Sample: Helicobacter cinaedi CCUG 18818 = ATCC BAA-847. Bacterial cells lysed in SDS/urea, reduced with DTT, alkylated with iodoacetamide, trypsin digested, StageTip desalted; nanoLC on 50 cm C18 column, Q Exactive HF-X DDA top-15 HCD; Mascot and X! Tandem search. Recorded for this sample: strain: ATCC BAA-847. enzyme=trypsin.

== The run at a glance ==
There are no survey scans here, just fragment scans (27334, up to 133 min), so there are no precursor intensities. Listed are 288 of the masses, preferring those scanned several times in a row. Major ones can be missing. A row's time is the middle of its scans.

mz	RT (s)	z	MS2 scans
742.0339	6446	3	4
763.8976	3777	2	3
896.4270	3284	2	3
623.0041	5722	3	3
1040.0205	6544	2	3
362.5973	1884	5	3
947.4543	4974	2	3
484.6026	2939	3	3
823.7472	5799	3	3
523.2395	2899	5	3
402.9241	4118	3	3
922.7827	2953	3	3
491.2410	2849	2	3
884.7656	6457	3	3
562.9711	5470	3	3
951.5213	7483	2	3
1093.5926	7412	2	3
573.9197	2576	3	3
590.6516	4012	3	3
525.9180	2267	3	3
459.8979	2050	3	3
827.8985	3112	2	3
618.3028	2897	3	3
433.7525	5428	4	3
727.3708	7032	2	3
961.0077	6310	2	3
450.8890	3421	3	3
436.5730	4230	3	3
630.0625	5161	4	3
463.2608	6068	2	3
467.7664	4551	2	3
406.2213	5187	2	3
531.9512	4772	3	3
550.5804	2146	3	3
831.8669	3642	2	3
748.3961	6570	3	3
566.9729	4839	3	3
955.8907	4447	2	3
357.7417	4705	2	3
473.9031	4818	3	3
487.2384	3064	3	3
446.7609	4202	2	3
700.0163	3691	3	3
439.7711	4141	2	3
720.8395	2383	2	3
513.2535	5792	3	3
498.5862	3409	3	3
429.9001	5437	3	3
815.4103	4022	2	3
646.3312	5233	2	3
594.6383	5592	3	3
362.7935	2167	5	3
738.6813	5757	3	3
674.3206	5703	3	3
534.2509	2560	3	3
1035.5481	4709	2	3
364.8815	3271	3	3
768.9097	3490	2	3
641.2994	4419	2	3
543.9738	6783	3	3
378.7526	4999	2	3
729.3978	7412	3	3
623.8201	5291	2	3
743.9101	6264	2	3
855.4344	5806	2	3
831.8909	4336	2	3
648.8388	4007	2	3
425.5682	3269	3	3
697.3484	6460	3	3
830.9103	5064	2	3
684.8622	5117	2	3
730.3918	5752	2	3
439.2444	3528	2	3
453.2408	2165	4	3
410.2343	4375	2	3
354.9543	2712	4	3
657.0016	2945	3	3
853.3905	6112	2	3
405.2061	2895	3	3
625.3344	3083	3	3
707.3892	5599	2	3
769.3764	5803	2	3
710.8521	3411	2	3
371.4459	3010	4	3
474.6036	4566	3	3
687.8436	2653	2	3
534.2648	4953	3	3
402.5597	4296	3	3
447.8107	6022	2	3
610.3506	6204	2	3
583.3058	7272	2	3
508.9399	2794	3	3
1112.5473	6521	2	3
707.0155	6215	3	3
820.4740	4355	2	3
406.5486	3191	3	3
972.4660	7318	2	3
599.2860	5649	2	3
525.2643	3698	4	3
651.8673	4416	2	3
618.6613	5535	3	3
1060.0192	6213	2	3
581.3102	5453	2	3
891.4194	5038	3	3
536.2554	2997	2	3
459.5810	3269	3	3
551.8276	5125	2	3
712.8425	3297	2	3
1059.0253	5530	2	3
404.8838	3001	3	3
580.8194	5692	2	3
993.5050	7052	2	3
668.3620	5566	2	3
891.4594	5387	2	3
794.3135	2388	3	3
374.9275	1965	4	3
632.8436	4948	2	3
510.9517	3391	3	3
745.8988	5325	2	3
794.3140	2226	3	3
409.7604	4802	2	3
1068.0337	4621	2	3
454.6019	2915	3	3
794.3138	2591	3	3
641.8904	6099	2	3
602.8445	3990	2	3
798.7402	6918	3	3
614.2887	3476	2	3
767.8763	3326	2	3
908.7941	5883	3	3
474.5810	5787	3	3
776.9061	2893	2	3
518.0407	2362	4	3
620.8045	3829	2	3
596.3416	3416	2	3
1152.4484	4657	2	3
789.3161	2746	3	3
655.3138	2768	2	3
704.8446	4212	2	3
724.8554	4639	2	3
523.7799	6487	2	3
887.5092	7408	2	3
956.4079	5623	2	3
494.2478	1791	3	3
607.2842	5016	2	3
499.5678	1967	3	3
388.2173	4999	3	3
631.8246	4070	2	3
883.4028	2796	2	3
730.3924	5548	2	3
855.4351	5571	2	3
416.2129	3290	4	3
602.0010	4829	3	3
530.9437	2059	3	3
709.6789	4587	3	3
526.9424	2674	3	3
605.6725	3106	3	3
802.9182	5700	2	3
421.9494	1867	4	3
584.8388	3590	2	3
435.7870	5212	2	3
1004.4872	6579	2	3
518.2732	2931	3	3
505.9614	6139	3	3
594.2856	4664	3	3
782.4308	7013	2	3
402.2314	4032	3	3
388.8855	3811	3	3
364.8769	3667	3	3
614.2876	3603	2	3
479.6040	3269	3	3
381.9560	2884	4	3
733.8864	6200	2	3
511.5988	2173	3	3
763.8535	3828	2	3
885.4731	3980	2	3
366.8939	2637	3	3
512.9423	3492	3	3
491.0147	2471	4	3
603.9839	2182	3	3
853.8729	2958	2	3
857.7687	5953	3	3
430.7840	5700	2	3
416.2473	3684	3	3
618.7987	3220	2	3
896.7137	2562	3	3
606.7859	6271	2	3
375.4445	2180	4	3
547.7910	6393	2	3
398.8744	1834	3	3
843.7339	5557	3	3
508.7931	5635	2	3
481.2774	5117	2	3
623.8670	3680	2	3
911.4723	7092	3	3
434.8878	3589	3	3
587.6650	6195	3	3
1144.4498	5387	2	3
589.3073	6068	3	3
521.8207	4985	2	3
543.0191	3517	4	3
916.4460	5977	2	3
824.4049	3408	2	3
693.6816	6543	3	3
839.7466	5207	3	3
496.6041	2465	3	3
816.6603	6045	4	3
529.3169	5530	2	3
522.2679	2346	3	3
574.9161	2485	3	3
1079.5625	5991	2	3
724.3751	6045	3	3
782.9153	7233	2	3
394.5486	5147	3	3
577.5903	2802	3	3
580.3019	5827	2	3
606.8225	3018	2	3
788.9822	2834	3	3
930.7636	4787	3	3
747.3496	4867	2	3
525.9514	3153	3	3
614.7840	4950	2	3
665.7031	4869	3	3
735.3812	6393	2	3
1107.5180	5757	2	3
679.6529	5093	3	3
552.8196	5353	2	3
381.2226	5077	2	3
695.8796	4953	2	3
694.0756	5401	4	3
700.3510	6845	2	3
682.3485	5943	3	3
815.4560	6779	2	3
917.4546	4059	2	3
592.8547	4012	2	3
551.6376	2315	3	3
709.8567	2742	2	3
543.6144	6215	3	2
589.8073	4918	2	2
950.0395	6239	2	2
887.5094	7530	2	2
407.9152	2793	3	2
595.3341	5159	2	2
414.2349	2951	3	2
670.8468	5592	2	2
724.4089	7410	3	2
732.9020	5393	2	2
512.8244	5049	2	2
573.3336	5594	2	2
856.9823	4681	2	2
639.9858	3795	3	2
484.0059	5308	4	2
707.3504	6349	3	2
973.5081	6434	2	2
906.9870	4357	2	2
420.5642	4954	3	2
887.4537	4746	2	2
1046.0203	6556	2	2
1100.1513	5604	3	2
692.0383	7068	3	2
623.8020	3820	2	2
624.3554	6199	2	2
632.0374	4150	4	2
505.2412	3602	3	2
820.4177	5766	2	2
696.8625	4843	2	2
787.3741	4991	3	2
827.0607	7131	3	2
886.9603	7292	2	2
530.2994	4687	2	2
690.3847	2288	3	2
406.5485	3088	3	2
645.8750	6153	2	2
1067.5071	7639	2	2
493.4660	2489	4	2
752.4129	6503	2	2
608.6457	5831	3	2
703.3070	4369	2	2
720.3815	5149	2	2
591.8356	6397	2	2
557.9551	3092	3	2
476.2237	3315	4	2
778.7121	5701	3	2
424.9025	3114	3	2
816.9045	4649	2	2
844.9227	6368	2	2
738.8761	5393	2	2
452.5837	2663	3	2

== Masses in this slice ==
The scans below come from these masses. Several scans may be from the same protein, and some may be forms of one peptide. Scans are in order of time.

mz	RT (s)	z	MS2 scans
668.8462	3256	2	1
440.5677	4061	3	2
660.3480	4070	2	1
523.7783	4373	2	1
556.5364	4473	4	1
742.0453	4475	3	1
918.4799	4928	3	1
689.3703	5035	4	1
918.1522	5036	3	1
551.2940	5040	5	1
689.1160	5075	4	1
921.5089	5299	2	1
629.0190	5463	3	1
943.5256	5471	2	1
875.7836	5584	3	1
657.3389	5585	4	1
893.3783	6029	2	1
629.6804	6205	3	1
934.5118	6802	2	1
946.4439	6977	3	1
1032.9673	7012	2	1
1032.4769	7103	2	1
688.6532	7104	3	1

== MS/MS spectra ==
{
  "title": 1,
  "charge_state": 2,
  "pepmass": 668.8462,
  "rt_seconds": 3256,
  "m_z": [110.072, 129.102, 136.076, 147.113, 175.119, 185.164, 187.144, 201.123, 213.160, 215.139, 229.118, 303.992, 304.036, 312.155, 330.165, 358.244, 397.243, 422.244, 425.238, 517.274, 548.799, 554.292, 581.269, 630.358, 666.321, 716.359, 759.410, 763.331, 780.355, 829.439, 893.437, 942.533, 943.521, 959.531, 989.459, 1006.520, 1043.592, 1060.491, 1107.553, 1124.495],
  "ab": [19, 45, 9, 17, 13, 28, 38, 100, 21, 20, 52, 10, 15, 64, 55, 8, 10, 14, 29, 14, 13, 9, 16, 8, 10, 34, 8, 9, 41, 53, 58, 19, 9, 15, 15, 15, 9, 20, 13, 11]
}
Peak labels: y1 147.113; y3 422.244; y5 666.321; y6 780.355; y7 893.437; y8 1006.520; y9^2 554.292; b2 229.118; b3 330.165; y1-18 129.102; y3-64 358.244; y6-64 716.359; y6-17 763.331; y7-64 829.439; b3-18 312.155; b4-18 425.238; a2 201.123; LT-28 internal 187.144; LT internal 215.139
Interpretation: DLTIINEDM[Oxidation]KK with an M+1 precursor
ID confidence: confident, 99%
From: Methyl-accepting chemotaxis protein (HCBAA847_1288, A0AAI8MNK5)

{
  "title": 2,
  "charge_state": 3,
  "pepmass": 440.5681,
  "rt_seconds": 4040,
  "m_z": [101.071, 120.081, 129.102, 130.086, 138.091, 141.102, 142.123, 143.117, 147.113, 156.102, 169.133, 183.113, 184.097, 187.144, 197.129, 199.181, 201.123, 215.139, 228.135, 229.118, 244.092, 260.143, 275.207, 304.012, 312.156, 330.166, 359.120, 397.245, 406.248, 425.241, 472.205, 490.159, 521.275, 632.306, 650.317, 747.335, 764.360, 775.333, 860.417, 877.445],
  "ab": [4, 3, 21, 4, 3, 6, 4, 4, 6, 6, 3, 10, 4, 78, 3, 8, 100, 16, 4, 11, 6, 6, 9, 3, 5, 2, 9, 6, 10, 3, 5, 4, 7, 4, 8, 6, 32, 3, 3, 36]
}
Peak labels: y1 147.113; y2 275.207; y3 406.248; y4 521.275; y5 650.317; y6 764.360; y7 877.445; b2 229.118; b3 330.166; y1-18 129.102; y1-17 130.086; y5-18 632.306; y6-17 747.335; y7-17 860.417; b3-18 312.156; b4-18 425.241; a2 201.123; LT-28 internal 187.144; LT-18 internal 197.129; LT internal 215.139; IN internal 228.135; NE internal 244.092; MK internal 260.143; NED internal 359.120; INED internal 472.205; NEDM internal 490.159
Interpretation: DLTIINEDMKK
ID confidence: confident, 99%
From: Methyl-accepting chemotaxis protein (HCBAA847_1288, A0AAI8MNK5)

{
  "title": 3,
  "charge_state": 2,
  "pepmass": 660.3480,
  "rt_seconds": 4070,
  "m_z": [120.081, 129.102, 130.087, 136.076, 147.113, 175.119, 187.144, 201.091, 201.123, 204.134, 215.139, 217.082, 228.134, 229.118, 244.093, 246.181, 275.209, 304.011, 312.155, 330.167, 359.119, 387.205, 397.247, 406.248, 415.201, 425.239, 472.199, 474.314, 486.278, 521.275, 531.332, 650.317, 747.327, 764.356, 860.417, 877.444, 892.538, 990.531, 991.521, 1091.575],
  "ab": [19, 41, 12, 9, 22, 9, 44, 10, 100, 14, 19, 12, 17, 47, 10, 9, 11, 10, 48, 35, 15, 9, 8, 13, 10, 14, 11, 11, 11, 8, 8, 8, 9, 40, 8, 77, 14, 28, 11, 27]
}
Same neutral mass as scan 2, in a different charge state and at about the same time. The peaks in common include that scan's b3, y1, y2, y3, y4, y5, y6 and y7.
Peak labels: y1 147.113; y2 275.209; y3 406.248; y4 521.275; y5 650.317; y6 764.356; y7 877.444; y8 990.531; y9 1091.575; b2 229.118; b3 330.167; y1-18 129.102; y1-17 130.087; y6-17 747.327; y7-17 860.417; b3-18 312.155; b4-18 425.239; a2 201.123; LT-28 internal 187.144; LT internal 215.139; IN internal 228.134; NE internal 244.093; NED internal 359.119
Interpretation: DLTIINEDMKK
ID confidence: confident, 99%
From: Methyl-accepting chemotaxis protein (HCBAA847_1288, A0AAI8MNK5)

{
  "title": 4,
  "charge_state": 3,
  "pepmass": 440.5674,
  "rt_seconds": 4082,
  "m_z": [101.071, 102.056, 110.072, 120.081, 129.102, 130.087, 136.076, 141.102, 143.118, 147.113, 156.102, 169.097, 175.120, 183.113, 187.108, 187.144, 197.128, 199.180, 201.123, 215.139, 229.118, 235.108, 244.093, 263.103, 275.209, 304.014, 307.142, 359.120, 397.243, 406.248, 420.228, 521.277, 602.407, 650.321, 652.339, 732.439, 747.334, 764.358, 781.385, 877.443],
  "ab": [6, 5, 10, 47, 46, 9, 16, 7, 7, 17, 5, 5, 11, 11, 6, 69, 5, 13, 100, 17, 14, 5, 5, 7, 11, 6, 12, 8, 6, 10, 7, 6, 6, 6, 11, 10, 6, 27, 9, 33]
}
The same neutral mass as scan 3, in a different charge state and at about the same time. Recurring here: scan 3's b2, y1, y2, y3, y4, y5, y6 and y7.
Peak labels: y1 147.113; y2 275.209; y3 406.248; y4 521.277; y5 650.321; y6 764.358; y7 877.443; b2 229.118; y1-18 129.102; y1-17 130.087; y6-17 747.334; a2 201.123; NED internal 359.120; imm E 102.056
Interpretation: DLTIINEDMKK
ID confidence: confident, 99%
From: Methyl-accepting chemotaxis protein (HCBAA847_1288, A0AAI8MNK5)

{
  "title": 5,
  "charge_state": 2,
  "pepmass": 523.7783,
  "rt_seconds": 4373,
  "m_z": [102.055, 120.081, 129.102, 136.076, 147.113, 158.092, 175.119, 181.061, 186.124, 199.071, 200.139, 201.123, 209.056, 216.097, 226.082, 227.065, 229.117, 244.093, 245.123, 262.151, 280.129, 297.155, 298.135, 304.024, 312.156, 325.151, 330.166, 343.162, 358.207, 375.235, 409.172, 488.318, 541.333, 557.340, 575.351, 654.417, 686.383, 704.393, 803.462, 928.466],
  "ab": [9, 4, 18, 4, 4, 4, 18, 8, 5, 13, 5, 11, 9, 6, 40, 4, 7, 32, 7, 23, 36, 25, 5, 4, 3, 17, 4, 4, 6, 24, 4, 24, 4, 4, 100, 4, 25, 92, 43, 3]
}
Peak labels: y1 175.119; y2 262.151; y3 375.235; y4 488.318; y5 575.351; y6 704.393; y7 803.462; b2 244.093; b3 343.162; y1-17 158.092; y2-17 245.123; y3-17 358.207; y5-18 557.340; y6-18 686.383; b2-18 226.082; b2-17 227.065; b3-18 325.151; a1 102.055; a2 216.097; SL internal 201.123; VE internal 229.117; ESL-18 internal 312.156; ESL internal 330.166
Interpretation: ENVESLLSR
ID confidence: confident, 99%
From: Methyl-accepting chemotaxis protein (HCBAA847_1288, A0AAI8MNK5)

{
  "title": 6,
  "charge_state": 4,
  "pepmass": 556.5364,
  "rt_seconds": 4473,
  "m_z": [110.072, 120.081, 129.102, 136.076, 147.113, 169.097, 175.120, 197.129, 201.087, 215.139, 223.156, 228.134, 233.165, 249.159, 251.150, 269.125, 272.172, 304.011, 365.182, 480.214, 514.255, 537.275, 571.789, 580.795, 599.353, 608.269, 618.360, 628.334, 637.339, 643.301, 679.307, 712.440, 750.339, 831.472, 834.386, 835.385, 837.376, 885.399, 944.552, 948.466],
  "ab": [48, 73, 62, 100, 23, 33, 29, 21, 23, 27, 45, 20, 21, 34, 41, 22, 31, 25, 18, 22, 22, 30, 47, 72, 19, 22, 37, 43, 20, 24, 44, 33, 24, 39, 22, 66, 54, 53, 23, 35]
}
Peak labels: y1 147.113; y3 365.182; y4 480.214; y5 608.269; y6 679.307; y7 750.339; y8 837.376; b2 251.150; b9^2 537.275; b10^2 580.795; b11^2 637.339; y1-18 129.102; b10-18^2 571.789; b11-18^2 628.334; a2 223.156; imm H 110.072
Interpretation: HITTQNLHQSLISAAQDSMK
ID confidence: confident, 99%
From: Glyceraldehyde 3-phosphate dehydrogenase domain protein (gap_1, A0AAI8MKA9)

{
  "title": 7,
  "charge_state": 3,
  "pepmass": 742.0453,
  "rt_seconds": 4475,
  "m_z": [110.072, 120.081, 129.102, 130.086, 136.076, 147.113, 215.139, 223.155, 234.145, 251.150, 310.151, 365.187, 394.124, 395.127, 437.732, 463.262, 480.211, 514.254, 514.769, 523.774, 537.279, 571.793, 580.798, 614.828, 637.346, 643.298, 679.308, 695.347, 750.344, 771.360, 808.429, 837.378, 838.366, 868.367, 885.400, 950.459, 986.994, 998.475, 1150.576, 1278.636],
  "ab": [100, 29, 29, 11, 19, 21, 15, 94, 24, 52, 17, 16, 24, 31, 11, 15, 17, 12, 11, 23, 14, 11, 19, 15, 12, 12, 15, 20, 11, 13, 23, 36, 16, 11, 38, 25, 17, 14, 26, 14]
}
Peak labels: y1 147.113; y3 365.187; y4 480.211; y6 679.308; y7 750.344; y8 837.378; y9 950.459; y11 1150.576; y12 1278.636; y18^2 986.994; b2 251.150; b6 695.347; b7 808.429; b9^2 537.279; b10^2 580.798; y1-18 129.102; y1-17 130.086; b10-18^2 571.793; a2 223.155; IT internal 215.139; imm H 110.072
Interpretation: HITTQNLHQSLISAAQDSMK with an M+1 precursor
ID confidence: confident, 99%
From: Glyceraldehyde 3-phosphate dehydrogenase domain protein (gap_1, A0AAI8MKA9)

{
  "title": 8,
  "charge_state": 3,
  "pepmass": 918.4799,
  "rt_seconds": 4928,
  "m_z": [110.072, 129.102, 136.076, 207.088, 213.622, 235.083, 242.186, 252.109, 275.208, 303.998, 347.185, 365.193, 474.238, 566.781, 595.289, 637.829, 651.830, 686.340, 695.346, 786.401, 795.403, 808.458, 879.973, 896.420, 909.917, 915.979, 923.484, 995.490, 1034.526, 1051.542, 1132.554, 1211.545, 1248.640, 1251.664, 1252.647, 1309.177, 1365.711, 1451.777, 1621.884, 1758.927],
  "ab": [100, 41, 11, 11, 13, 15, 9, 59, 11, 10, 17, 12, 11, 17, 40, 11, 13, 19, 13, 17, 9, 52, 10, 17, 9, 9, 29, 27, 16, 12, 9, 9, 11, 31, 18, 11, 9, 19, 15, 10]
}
Peak labels: y2 275.208; y7 808.458; y8 923.484; y9 1051.542; y11 1251.664; y13 1451.777; y15 1621.884; y16 1758.927; y16^2 879.973; b2 252.109; b3 365.193; b8 896.420; b9 995.490; b10 1132.554; b10^2 566.781; b11^2 595.289; b12^2 651.830; b13^2 695.346; b15^2 795.403; b17^2 915.979; y1-18 129.102; y9-17 1034.526; b2-17 235.083; b3-18 347.185; b13-18^2 686.340; b15-18^2 786.401; LK internal 242.186; imm H 110.072
Interpretation: HNLTTSQNVHGISLSIQN[Deamidated]SFGELKK
ID confidence: confident, 98%
From: Methyl-accepting chemotaxis protein (HCBAA847_1288, A0AAI8MNK5)

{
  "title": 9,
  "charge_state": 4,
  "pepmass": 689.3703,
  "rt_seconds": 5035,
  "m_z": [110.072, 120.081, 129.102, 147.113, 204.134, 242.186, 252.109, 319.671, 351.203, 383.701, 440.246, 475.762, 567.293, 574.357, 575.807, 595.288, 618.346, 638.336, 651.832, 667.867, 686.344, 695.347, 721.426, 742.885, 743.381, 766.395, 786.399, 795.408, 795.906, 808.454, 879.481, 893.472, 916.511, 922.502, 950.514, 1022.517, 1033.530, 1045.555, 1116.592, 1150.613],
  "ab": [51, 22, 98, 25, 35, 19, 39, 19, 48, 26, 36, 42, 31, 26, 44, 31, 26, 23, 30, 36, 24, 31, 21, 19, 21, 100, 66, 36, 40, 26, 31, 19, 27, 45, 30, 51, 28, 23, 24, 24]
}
Peak labels: y1 147.113; y5 574.357; y6 721.426; y7 808.454; y8 922.502; y16^2 879.481; b2 252.109; b5 567.293; b11^2 595.288; b12^2 651.832; b13^2 695.347; b15^2 795.408; y1-18 129.102; y9-17 1033.530; b13-18^2 686.344; b14-18^2 742.885; b14-17^2 743.381; b15-18^2 786.399; LK internal 242.186; imm H 110.072; imm F 120.081; b15^2+i 795.906
Interpretation: HNLTTSQNVHGISLSIQNSFGELKK with an M+2 precursor
ID confidence: confident, 99%
From: Methyl-accepting chemotaxis protein (HCBAA847_1288, A0AAI8MNK5)

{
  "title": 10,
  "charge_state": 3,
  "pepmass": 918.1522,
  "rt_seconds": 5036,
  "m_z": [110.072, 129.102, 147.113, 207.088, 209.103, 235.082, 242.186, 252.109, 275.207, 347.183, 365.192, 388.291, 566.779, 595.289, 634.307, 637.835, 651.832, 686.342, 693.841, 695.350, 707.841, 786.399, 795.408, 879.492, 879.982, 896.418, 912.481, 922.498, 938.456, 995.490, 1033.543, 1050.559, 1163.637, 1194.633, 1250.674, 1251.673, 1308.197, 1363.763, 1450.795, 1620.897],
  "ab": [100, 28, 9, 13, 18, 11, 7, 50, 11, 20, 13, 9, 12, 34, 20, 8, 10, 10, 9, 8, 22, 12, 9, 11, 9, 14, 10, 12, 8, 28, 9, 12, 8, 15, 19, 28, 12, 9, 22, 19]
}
Against scan 8, the neutral mass is about 0.98 Da lighter. The peaks in common include scan 8's b8, b9, b10^2, b11^2, b12^2, b13^2, b15^2 and y2. Moved by the same mass: that scan's y8 to 922.498, y9 to 1050.559, y11 to 1250.674, y13 to 1450.795, y15 to 1620.897.
Peak labels: y1 147.113; y2 275.207; y3 388.291; y8 922.498; y9 1050.559; y10 1163.637; y11 1250.674; y12 1363.763; y13 1450.795; y15 1620.897; y16^2 879.492; y22^2 1194.633; y24^2 1308.197; b2 252.109; b3 365.192; b8 896.418; b9 995.490; b10^2 566.779; b11^2 595.289; b12^2 651.832; b13^2 695.350; b15^2 795.408; y1-18 129.102; y9-17 1033.543; b2-17 235.082; b3-18 347.183; b13-18^2 686.342; b15-18^2 786.399; parent-17^3 912.481; LK internal 242.186; imm H 110.072; y11+i 1251.673
Interpretation: HNLTTSQNVHGISLSIQNSFGELKK
ID confidence: confident, 99%
From: Methyl-accepting chemotaxis protein (HCBAA847_1288, A0AAI8MNK5)

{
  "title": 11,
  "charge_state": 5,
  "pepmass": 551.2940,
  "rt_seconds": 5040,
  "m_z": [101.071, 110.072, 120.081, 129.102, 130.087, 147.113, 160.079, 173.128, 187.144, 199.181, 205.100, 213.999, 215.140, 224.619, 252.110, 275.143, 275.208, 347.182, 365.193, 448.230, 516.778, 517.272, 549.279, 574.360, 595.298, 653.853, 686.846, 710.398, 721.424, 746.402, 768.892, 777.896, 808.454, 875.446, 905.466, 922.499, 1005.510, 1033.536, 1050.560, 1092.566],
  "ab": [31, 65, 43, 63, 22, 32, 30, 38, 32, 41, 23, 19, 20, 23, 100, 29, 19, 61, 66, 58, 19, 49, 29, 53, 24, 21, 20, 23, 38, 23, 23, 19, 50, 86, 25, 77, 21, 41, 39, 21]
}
The same neutral mass as scan 10, in a different charge state and at about the same time. Shared peaks include scan 10's b2, b3, y1, y2, y8 and y9.
Peak labels: y1 147.113; y2 275.208; y5 574.360; y6 721.424; y7 808.454; y8 922.499; y9 1050.560; b2 252.110; b3 365.193; y1-18 129.102; y1-17 130.087; y8-17 905.466; y9-17 1033.536; y9-18^2 516.778; y9-17^2 517.272; b3-18 347.182; b4-18 448.230; b4-18^2 224.619; b5-18 549.279; b5-18^2 275.143; LT-28 internal 187.144; LT internal 215.140; imm Q 101.071; imm H 110.072; imm F 120.081
Interpretation: HNLTTSQNVHGISLSIQNSFGELKK
ID confidence: fairly confident, 90%
From: Methyl-accepting chemotaxis protein (HCBAA847_1288, A0AAI8MNK5)

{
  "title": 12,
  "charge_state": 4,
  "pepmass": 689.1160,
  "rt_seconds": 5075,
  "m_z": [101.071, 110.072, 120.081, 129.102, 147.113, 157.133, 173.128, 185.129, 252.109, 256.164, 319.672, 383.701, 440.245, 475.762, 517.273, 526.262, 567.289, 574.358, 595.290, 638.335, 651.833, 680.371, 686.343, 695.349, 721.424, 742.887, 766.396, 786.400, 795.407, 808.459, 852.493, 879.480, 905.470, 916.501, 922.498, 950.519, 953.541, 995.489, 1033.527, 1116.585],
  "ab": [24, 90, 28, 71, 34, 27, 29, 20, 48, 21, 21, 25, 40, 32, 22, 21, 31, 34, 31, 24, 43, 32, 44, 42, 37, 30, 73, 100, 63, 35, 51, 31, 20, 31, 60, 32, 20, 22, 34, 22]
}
Peak labels: y1 147.113; y5 574.358; y6 721.424; y7 808.459; y8 922.498; y16^2 879.480; b2 252.109; b5 567.289; b9 995.489; b11^2 595.290; b12^2 651.833; b13^2 695.349; b15^2 795.407; y1-18 129.102; y8-17 905.470; y9-17 1033.527; y9-17^2 517.273; b13-18^2 686.343; b14-18^2 742.887; b15-18^2 786.400; imm Q 101.071; imm H 110.072; imm F 120.081
Interpretation: HNLTTSQNVHGISLSIQNSFGELKK with an M+1 precursor
ID confidence: confident, 99%
From: Methyl-accepting chemotaxis protein (HCBAA847_1288, A0AAI8MNK5)

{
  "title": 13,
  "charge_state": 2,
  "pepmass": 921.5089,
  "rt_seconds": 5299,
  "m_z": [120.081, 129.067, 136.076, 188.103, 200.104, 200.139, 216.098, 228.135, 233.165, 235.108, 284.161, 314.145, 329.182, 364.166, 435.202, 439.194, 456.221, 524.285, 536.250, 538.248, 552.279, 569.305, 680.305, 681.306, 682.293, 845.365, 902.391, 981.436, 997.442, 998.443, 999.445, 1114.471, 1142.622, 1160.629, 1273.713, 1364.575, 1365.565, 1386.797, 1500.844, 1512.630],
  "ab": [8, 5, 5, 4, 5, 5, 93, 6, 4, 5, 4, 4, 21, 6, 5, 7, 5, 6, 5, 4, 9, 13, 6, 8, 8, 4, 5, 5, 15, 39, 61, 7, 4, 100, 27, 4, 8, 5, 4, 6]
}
Peak labels: y12 1160.629; y13 1273.713; y14 1386.797; y15 1500.844; b5 456.221; b6 569.305; y12-18 1142.622; b5-17 439.194; b6-17 552.279; GAS internal 216.098; AQN internal 314.145
Interpretation: AAAQNIIPTSTGASGTLIR
ID confidence: tentative, 60%
From: Glyceraldehyde 3-phosphate dehydrogenase domain protein (gap_1, A0AAI8MKA9), if the peptide is right

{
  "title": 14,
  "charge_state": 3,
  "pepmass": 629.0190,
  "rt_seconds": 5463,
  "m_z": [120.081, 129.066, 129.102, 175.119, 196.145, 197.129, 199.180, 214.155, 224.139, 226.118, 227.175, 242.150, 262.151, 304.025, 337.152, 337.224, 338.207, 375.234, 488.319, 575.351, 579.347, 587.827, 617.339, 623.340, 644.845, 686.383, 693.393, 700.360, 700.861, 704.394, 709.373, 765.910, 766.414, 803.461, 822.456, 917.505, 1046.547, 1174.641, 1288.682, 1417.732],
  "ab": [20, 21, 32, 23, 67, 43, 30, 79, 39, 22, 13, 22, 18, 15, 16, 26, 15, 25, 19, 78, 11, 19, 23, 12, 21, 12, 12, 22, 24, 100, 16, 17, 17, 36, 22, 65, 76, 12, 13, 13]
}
Compared with scan 5, this peptide measures about 838.49 Da heavier. Recurring here: scan 5's y1, y2, y3, y4, y5, y6 and y7.
Peak labels: y1 175.119; y2 262.151; y3 375.234; y4 488.319; y5 575.351; y6 704.394; y7 803.461; y8 917.505; y9 1046.547; y10 1174.641; y10^2 587.827; y11 1288.682; y11^2 644.845; y12 1417.732; y12^2 709.373; y13^2 765.910; y14^2 822.456; b2 242.150; y6-18 686.383; y12-18^2 700.360; y12-17^2 700.861; b2-18 224.139; b3-18 337.224; b3-17 338.207; b5-18 579.347; b6-18 693.393; a2 214.155; parent-17^3 623.340; II-28 internal 199.180; II internal 227.175; y13^2+i 766.414
Interpretation: QIIIENKENVESLLSR
ID confidence: confident, 99%
From: Methyl-accepting chemotaxis protein (HCBAA847_1288, A0AAI8MNK5)

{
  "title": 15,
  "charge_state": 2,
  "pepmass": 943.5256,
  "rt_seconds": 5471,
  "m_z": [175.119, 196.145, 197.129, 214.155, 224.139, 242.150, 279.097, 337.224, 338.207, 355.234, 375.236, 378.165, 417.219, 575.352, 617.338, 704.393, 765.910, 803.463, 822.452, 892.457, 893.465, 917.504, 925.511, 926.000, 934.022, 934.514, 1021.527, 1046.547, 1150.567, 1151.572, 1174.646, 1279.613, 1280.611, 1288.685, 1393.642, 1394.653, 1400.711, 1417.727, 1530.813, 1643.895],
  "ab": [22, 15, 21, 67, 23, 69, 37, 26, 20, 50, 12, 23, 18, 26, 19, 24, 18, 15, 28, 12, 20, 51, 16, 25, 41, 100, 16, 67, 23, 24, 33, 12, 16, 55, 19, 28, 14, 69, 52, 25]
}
Peak labels: y1 175.119; y3 375.236; y5 575.352; y6 704.393; y7 803.463; y8 917.504; y9 1046.547; y10 1174.646; y11 1288.685; y12 1417.727; y13 1530.813; y13^2 765.910; y14 1643.895; y14^2 822.452; b2 242.150; b3 355.234; y12-17 1400.711; b2-18 224.139; b3-18 337.224; b3-17 338.207; a2 214.155; parent-18^2 934.022; parent-17^2 934.514
Interpretation: QIIIENKENVESLLSR with an M+1 precursor
ID confidence: confident, 99%
From: Methyl-accepting chemotaxis protein (HCBAA847_1288, A0AAI8MNK5)

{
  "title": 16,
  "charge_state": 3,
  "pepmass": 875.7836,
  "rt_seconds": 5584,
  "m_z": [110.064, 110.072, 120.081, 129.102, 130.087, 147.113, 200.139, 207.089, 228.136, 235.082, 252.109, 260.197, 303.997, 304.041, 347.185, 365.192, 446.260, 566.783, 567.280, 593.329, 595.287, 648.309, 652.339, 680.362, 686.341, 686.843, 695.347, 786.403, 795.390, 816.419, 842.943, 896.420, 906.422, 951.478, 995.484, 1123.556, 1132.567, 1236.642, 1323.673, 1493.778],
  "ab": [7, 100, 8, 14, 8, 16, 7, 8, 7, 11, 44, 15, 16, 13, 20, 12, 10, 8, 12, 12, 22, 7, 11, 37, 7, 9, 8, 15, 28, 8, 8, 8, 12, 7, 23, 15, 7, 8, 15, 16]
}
Relative to scan 8, the neutral mass is about 128.09 Da lighter. The peaks in common include scan 8's b2, b3, b8, b9, b10, b10^2, b11^2 and b13^2. Moved by the same mass: scan 8's y7 to 680.362 (y6 here), y8 to 795.390 (y7 here), y11 to 1123.556 (y10 here), y13 to 1323.673 (y12 here), y15 to 1493.778 (y14 here).
Peak labels: y1 147.113; y2 260.197; y4 446.260; y5 593.329; y6 680.362; y7 795.390; y10 1123.556; y11 1236.642; y12 1323.673; y14 1493.778; b2 252.109; b3 365.192; b5 567.280; b8 896.420; b9 995.484; b10 1132.567; b10^2 566.783; b11^2 595.287; b13^2 695.347; y1-18 129.102; y1-17 130.087; y8-17 906.422; b2-17 235.082; b3-18 347.185; b13-18^2 686.341; b13-17^2 686.843; b15-18^2 786.403; b16-18^2 842.943; NL-28 internal 200.139; NL internal 228.136; imm H 110.072; imm F 120.081
Interpretation: HNLTTSQNVHGISLSIQN[Deamidated]SFGELK
ID confidence: confident, 99%
From: Methyl-accepting chemotaxis protein (HCBAA847_1288, A0AAI8MNK5)

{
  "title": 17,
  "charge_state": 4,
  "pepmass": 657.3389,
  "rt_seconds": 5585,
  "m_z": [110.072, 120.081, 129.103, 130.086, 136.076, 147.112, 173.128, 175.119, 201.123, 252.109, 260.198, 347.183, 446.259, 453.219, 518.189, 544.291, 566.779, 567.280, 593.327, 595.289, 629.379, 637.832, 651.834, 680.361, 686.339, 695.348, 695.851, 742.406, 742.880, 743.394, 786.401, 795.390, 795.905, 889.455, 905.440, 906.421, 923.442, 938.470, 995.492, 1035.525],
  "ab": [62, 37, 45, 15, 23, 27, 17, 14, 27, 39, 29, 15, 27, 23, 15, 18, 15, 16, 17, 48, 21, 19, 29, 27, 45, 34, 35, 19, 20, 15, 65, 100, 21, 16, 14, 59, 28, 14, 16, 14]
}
Peak labels: y1 147.112; y2 260.198; y4 446.259; y5 593.327; y6 680.361; y7 795.390; y8 923.442; y15^3 544.291; b2 252.109; b5 567.280; b9 995.492; b10^2 566.779; b11^2 595.289; b12^2 651.834; b13^2 695.348; y1-18 129.103; y1-17 130.086; y8-18 905.440; y8-17 906.421; y8-18^2 453.219; b3-18 347.183; b13-18^2 686.339; b14-18^2 742.880; b15-18^2 786.401; IS-28 internal 173.128; IS internal 201.123; imm H 110.072; imm F 120.081; b13^2+i 695.851
Interpretation: HNLTTSQNVHGISLSIQN[Deamidated]SFGELK with an M+1 precursor
ID confidence: fairly confident, 90%
From: Methyl-accepting chemotaxis protein (HCBAA847_1288, A0AAI8MNK5)

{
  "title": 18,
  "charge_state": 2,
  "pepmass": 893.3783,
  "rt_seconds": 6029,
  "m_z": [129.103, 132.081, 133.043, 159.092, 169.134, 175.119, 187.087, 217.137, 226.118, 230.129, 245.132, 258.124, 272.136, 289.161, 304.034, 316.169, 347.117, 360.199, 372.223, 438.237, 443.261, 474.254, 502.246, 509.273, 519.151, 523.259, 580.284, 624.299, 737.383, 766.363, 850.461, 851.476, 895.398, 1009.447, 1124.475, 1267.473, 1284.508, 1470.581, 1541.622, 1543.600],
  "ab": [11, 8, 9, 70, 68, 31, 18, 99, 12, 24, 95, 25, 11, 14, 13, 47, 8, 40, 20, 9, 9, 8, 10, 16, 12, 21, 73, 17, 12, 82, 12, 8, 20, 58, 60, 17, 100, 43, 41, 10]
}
Peak labels: y1 175.119; y2 289.161; y3 360.199; y4 523.259; y5 580.284; y6 766.363; y7 895.398; y8 1009.447; y9 1124.475; y10 1284.508; y11 1470.581; y12 1541.622; b2 245.132; b3 316.169; b4 502.246; y2-17 272.136; y10-17 1267.473; a2 217.137; a4 474.254; AW-28 internal 230.129; AW internal 258.124; WC[Carbamidomethyl] internal 347.117; C[Carbamidomethyl]DNE internal 519.151; imm C(cam) 133.043; imm W 159.092
Interpretation: IMAWC[Carbamidomethyl]DNEWGYANR
ID confidence: confident, 99%
From: Glyceraldehyde 3-phosphate dehydrogenase domain protein (gap_1, A0AAI8MKA9)

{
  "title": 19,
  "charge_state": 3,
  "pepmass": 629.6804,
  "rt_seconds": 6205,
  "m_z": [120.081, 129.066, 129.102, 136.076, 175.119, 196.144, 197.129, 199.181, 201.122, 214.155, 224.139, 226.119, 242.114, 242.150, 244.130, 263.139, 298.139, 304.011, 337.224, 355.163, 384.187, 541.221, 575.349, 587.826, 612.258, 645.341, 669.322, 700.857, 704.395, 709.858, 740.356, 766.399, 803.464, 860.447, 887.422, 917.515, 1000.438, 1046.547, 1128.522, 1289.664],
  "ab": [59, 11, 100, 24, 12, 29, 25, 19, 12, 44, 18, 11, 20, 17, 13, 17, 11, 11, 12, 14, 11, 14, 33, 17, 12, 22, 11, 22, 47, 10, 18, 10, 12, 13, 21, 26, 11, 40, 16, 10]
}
Peak labels: y1 175.119; y5 575.349; y6 704.395; y7 803.464; y8 917.515; y9 1046.547; y10^2 587.826; y11 1289.664; y11^2 645.341; y12^2 709.858; y13^2 766.399; b2 242.150; y12-18^2 700.857; b2-18 224.139; b3-18 337.224; a2 214.155; SL internal 201.122; N[Deamidated]K internal 244.130
Interpretation: QIIIEN[Deamidated]KENVESLLSR with an M+1 precursor
ID confidence: fairly confident, 90%
From: Methyl-accepting chemotaxis protein (HCBAA847_1288, A0AAI8MNK5)

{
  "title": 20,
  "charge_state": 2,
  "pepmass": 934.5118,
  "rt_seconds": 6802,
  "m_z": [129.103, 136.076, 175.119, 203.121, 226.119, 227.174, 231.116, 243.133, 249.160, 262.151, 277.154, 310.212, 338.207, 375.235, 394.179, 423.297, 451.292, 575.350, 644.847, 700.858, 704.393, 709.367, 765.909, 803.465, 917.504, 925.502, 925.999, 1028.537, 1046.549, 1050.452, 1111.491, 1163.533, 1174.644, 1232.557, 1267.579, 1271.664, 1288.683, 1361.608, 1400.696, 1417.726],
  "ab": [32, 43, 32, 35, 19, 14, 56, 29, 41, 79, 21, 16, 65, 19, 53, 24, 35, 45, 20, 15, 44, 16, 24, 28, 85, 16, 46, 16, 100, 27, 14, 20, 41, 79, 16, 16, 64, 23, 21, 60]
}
Relative to scan 14, the neutral mass is about 17.03 Da lighter. Recurring here: scan 14's y8, y9, y10, y11, y11^2, y12, y12^2 and y13^2.
Peak labels: y1 175.119; y2 262.151; y3 375.235; y5 575.350; y6 704.393; y7 803.465; y8 917.504; y9 1046.549; y10 1174.644; y11 1288.683; y11^2 644.847; y12 1417.726; y12^2 709.367; y13^2 765.909; b3 338.207; b4 451.292; y9-18 1028.537; y11-17 1271.664; y12-17 1400.696; y12-17^2 700.858; a3 310.212; a4 423.297; parent-18^2 925.502; parent-17^2 925.999; II internal 227.174; IE internal 243.133
Interpretation: [Gln->pyro-Glu]-QIIIENKENVESLLSR
ID confidence: confident, 99%
From: Methyl-accepting chemotaxis protein (HCBAA847_1288, A0AAI8MNK5)

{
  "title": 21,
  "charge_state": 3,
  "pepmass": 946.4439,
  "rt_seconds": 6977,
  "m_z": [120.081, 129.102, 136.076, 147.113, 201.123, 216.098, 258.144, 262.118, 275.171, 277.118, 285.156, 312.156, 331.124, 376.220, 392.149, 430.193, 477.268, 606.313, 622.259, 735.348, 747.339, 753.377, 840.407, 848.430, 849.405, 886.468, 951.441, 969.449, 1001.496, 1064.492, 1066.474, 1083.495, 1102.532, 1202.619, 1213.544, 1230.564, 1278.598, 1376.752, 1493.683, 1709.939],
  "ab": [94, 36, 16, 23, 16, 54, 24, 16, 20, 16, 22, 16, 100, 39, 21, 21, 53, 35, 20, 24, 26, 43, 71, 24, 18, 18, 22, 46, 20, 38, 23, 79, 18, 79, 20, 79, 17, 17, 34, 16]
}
Peak labels: y1 147.113; y2 275.171; y3 376.220; y4 477.268; y5 606.313; y6 753.377; y7 840.407; y8 969.449; y9 1083.495; y10 1230.564; b2 216.098; b3 331.124; b4 430.193; b8 886.468; b9 1001.496; b10 1102.532; b13 1493.683; b13^2 747.339; y1-18 129.102; y2-17 258.144; y8-18 951.441; y9-17 1066.474; y10-17 1213.544; FN internal 262.118; FE internal 277.118; imm F 120.081
Interpretation: TNDVNTKIDTFEDIFNESFETTQK with an M+1 precursor
ID confidence: confident, 99%
From: Methyl-accepting chemotaxis protein (HCBAA847_1288, A0AAI8MNK5)

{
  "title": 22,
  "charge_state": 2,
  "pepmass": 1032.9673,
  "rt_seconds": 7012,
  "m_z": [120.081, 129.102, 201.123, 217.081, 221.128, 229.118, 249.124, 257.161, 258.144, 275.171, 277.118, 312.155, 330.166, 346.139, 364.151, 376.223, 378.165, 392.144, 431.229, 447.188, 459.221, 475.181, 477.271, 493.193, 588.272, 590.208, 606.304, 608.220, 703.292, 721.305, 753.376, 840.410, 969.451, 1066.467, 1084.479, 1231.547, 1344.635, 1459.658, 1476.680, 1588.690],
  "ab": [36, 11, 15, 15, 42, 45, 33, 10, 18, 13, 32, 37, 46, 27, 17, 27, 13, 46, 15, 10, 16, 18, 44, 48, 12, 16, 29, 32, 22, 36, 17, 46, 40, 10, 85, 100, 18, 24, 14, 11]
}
Peak labels: y2 275.171; y3 376.223; y4 477.271; y5 606.304; y6 753.376; y7 840.410; y8 969.451; y9 1084.479; y10 1231.547; y11 1344.635; y12 1459.658; b2 229.118; b3 330.166; b6 721.305; y1-18 129.102; y2-18 257.161; y2-17 258.144; y9-18 1066.467; b3-18 312.155; b4-18 459.221; b5-18 588.272; b6-18 703.292; a2 201.123; DT internal 217.081; TF-28 internal 221.128; TF internal 249.124; FE internal 277.118; DTF-18 internal 346.139; DTF internal 364.151; TFE internal 378.165; FED internal 392.144; DTFE internal 493.193; imm F 120.081
Interpretation: IDTFEDIFN[Deamidated]ESFETTQK
ID confidence: confident, 99%
From: Methyl-accepting chemotaxis protein (HCBAA847_1288, A0AAI8MNK5)

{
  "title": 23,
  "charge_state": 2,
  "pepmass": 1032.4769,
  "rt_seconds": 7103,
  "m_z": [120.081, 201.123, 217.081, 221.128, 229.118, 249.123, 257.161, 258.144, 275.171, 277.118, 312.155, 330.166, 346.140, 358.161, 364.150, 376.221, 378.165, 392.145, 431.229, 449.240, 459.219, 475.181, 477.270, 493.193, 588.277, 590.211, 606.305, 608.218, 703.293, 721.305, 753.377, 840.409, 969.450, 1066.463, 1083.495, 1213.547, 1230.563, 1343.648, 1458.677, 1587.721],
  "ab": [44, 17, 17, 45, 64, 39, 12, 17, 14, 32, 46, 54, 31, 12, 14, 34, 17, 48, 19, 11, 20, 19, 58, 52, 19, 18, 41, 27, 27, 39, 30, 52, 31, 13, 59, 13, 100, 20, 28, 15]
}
Compared with scan 22, this peptide measures about 0.98 Da lighter. The peaks in common include that scan's b6, y2, y3, y4, y5, y6, y7 and y8. Shifted by that mass: that scan's y9 to 1083.495, y10 to 1230.563, y11 to 1343.648, y12 to 1458.677.
Peak labels: y2 275.171; y3 376.221; y4 477.270; y5 606.305; y6 753.377; y7 840.409; y8 969.450; y9 1083.495; y10 1230.563; y11 1343.648; y12 1458.677; y13 1587.721; b2 229.118; b3 330.166; b6 721.305; y2-18 257.161; y2-17 258.144; y9-17 1066.463; y10-17 1213.547; b3-18 312.155; b6-18 703.293; a2 201.123; DT internal 217.081; TF-28 internal 221.128; TF internal 249.123; FE internal 277.118; DTF-18 internal 346.140; EDI internal 358.161; DTF internal 364.150; TFE internal 378.165; FED internal 392.145; DTFE internal 493.193; imm F 120.081
Interpretation: IDTFEDIFNESFETTQK
ID confidence: confident, 99%
From: Methyl-accepting chemotaxis protein (HCBAA847_1288, A0AAI8MNK5)

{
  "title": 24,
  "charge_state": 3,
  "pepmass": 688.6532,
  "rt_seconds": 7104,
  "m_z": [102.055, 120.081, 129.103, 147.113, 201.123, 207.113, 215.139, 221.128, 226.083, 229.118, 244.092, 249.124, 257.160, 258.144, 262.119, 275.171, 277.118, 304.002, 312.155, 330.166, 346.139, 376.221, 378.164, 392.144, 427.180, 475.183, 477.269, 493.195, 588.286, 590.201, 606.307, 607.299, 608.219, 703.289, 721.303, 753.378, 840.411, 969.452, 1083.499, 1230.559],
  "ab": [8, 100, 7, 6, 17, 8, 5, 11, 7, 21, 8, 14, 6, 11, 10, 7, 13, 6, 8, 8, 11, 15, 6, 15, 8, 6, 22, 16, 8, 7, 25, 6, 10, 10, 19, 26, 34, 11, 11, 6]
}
The same neutral mass as scan 23, in a different charge state and at about the same time. Shared peaks include that scan's y3, y4, y5, y6, y7, y8, y9 and y10.
Peak labels: y1 147.113; y2 275.171; y3 376.221; y4 477.269; y5 606.307; y6 753.378; y7 840.411; y8 969.452; y9 1083.499; y10 1230.559; b2 229.118; b3 330.166; b6 721.303; y1-18 129.103; y2-18 257.160; y2-17 258.144; b3-18 312.155; b6-18 703.289; a2 201.123; TF-28 internal 221.128; NE-18 internal 226.083; NE internal 244.092; TF internal 249.124; FN internal 262.119; FE internal 277.118; TFE internal 378.164; FED internal 392.144; DTFE internal 493.195; imm E 102.055; imm F 120.081
Interpretation: IDTFEDIFNESFETTQK
ID confidence: confident, 99%
From: Methyl-accepting chemotaxis protein (HCBAA847_1288, A0AAI8MNK5)

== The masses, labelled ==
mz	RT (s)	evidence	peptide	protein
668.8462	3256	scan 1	DLTIINEDM[Oxidation]KK with an M+1 precursor	Methyl-accepting chemotaxis protein (A0AAI8MNK5)
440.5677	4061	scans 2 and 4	DLTIINEDMKK	Methyl-accepting chemotaxis protein (A0AAI8MNK5)
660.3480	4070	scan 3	DLTIINEDMKK	Methyl-accepting chemotaxis protein (A0AAI8MNK5)
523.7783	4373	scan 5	ENVESLLSR	Methyl-accepting chemotaxis protein (A0AAI8MNK5)
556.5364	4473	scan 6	HITTQNLHQSLISAAQDSMK	Glyceraldehyde 3-phosphate dehydrogenase domain protein (A0AAI8MKA9)
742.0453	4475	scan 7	HITTQNLHQSLISAAQDSMK with an M+1 precursor	Glyceraldehyde 3-phosphate dehydrogenase domain protein (A0AAI8MKA9)
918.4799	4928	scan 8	HNLTTSQNVHGISLSIQN[Deamidated]SFGELKK	Methyl-accepting chemotaxis protein (A0AAI8MNK5)
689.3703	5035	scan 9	HNLTTSQNVHGISLSIQNSFGELKK with an M+2 precursor	Methyl-accepting chemotaxis protein (A0AAI8MNK5)
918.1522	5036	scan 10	HNLTTSQNVHGISLSIQNSFGELKK	Methyl-accepting chemotaxis protein (A0AAI8MNK5)
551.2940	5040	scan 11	HNLTTSQNVHGISLSIQNSFGELKK	Methyl-accepting chemotaxis protein (A0AAI8MNK5)
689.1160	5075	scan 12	HNLTTSQNVHGISLSIQNSFGELKK with an M+1 precursor	Methyl-accepting chemotaxis protein (A0AAI8MNK5)
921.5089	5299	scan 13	AAAQNIIPTSTGASGTLIR (uncertain)	Glyceraldehyde 3-phosphate dehydrogenase domain protein (A0AAI8MKA9), if the peptide is right
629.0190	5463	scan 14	QIIIENKENVESLLSR	Methyl-accepting chemotaxis protein (A0AAI8MNK5)
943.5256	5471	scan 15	QIIIENKENVESLLSR with an M+1 precursor	Methyl-accepting chemotaxis protein (A0AAI8MNK5)
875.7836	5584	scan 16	HNLTTSQNVHGISLSIQN[Deamidated]SFGELK	Methyl-accepting chemotaxis protein (A0AAI8MNK5)
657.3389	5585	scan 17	HNLTTSQNVHGISLSIQN[Deamidated]SFGELK with an M+1 precursor	Methyl-accepting chemotaxis protein (A0AAI8MNK5)
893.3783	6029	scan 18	IMAWC[Carbamidomethyl]DNEWGYANR	Glyceraldehyde 3-phosphate dehydrogenase domain protein (A0AAI8MKA9)
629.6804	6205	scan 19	QIIIEN[Deamidated]KENVESLLSR with an M+1 precursor	Methyl-accepting chemotaxis protein (A0AAI8MNK5)
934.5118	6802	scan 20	[Gln->pyro-Glu]-QIIIENKENVESLLSR	Methyl-accepting chemotaxis protein (A0AAI8MNK5)
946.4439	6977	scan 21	TNDVNTKIDTFEDIFNESFETTQK with an M+1 precursor	Methyl-accepting chemotaxis protein (A0AAI8MNK5)
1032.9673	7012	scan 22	IDTFEDIFN[Deamidated]ESFETTQK	Methyl-accepting chemotaxis protein (A0AAI8MNK5)
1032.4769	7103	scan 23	IDTFEDIFNESFETTQK	Methyl-accepting chemotaxis protein (A0AAI8MNK5)
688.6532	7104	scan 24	IDTFEDIFNESFETTQK	Methyl-accepting chemotaxis protein (A0AAI8MNK5)

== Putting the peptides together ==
- Scans 1, 2, 3, 4, 5, 8, 9, 10, 11, 12, 14, 15, 16, 17, 19, 20, 21, 22, 23 and 24: 7 peptides of Methyl-accepting chemotaxis protein (HCBAA847_1288, A0AAI8MNK5). These scans cover residues 283-322, 333-343 and 350-374 of its 380 residues.
- Scans 6, 7 and 18: 2 peptides of Glyceraldehyde 3-phosphate dehydrogenase domain protein (gap_1, A0AAI8MKA9). These scans cover residues 259-278 and 317-330 of its 341 residues. Scan 13 may belong here too.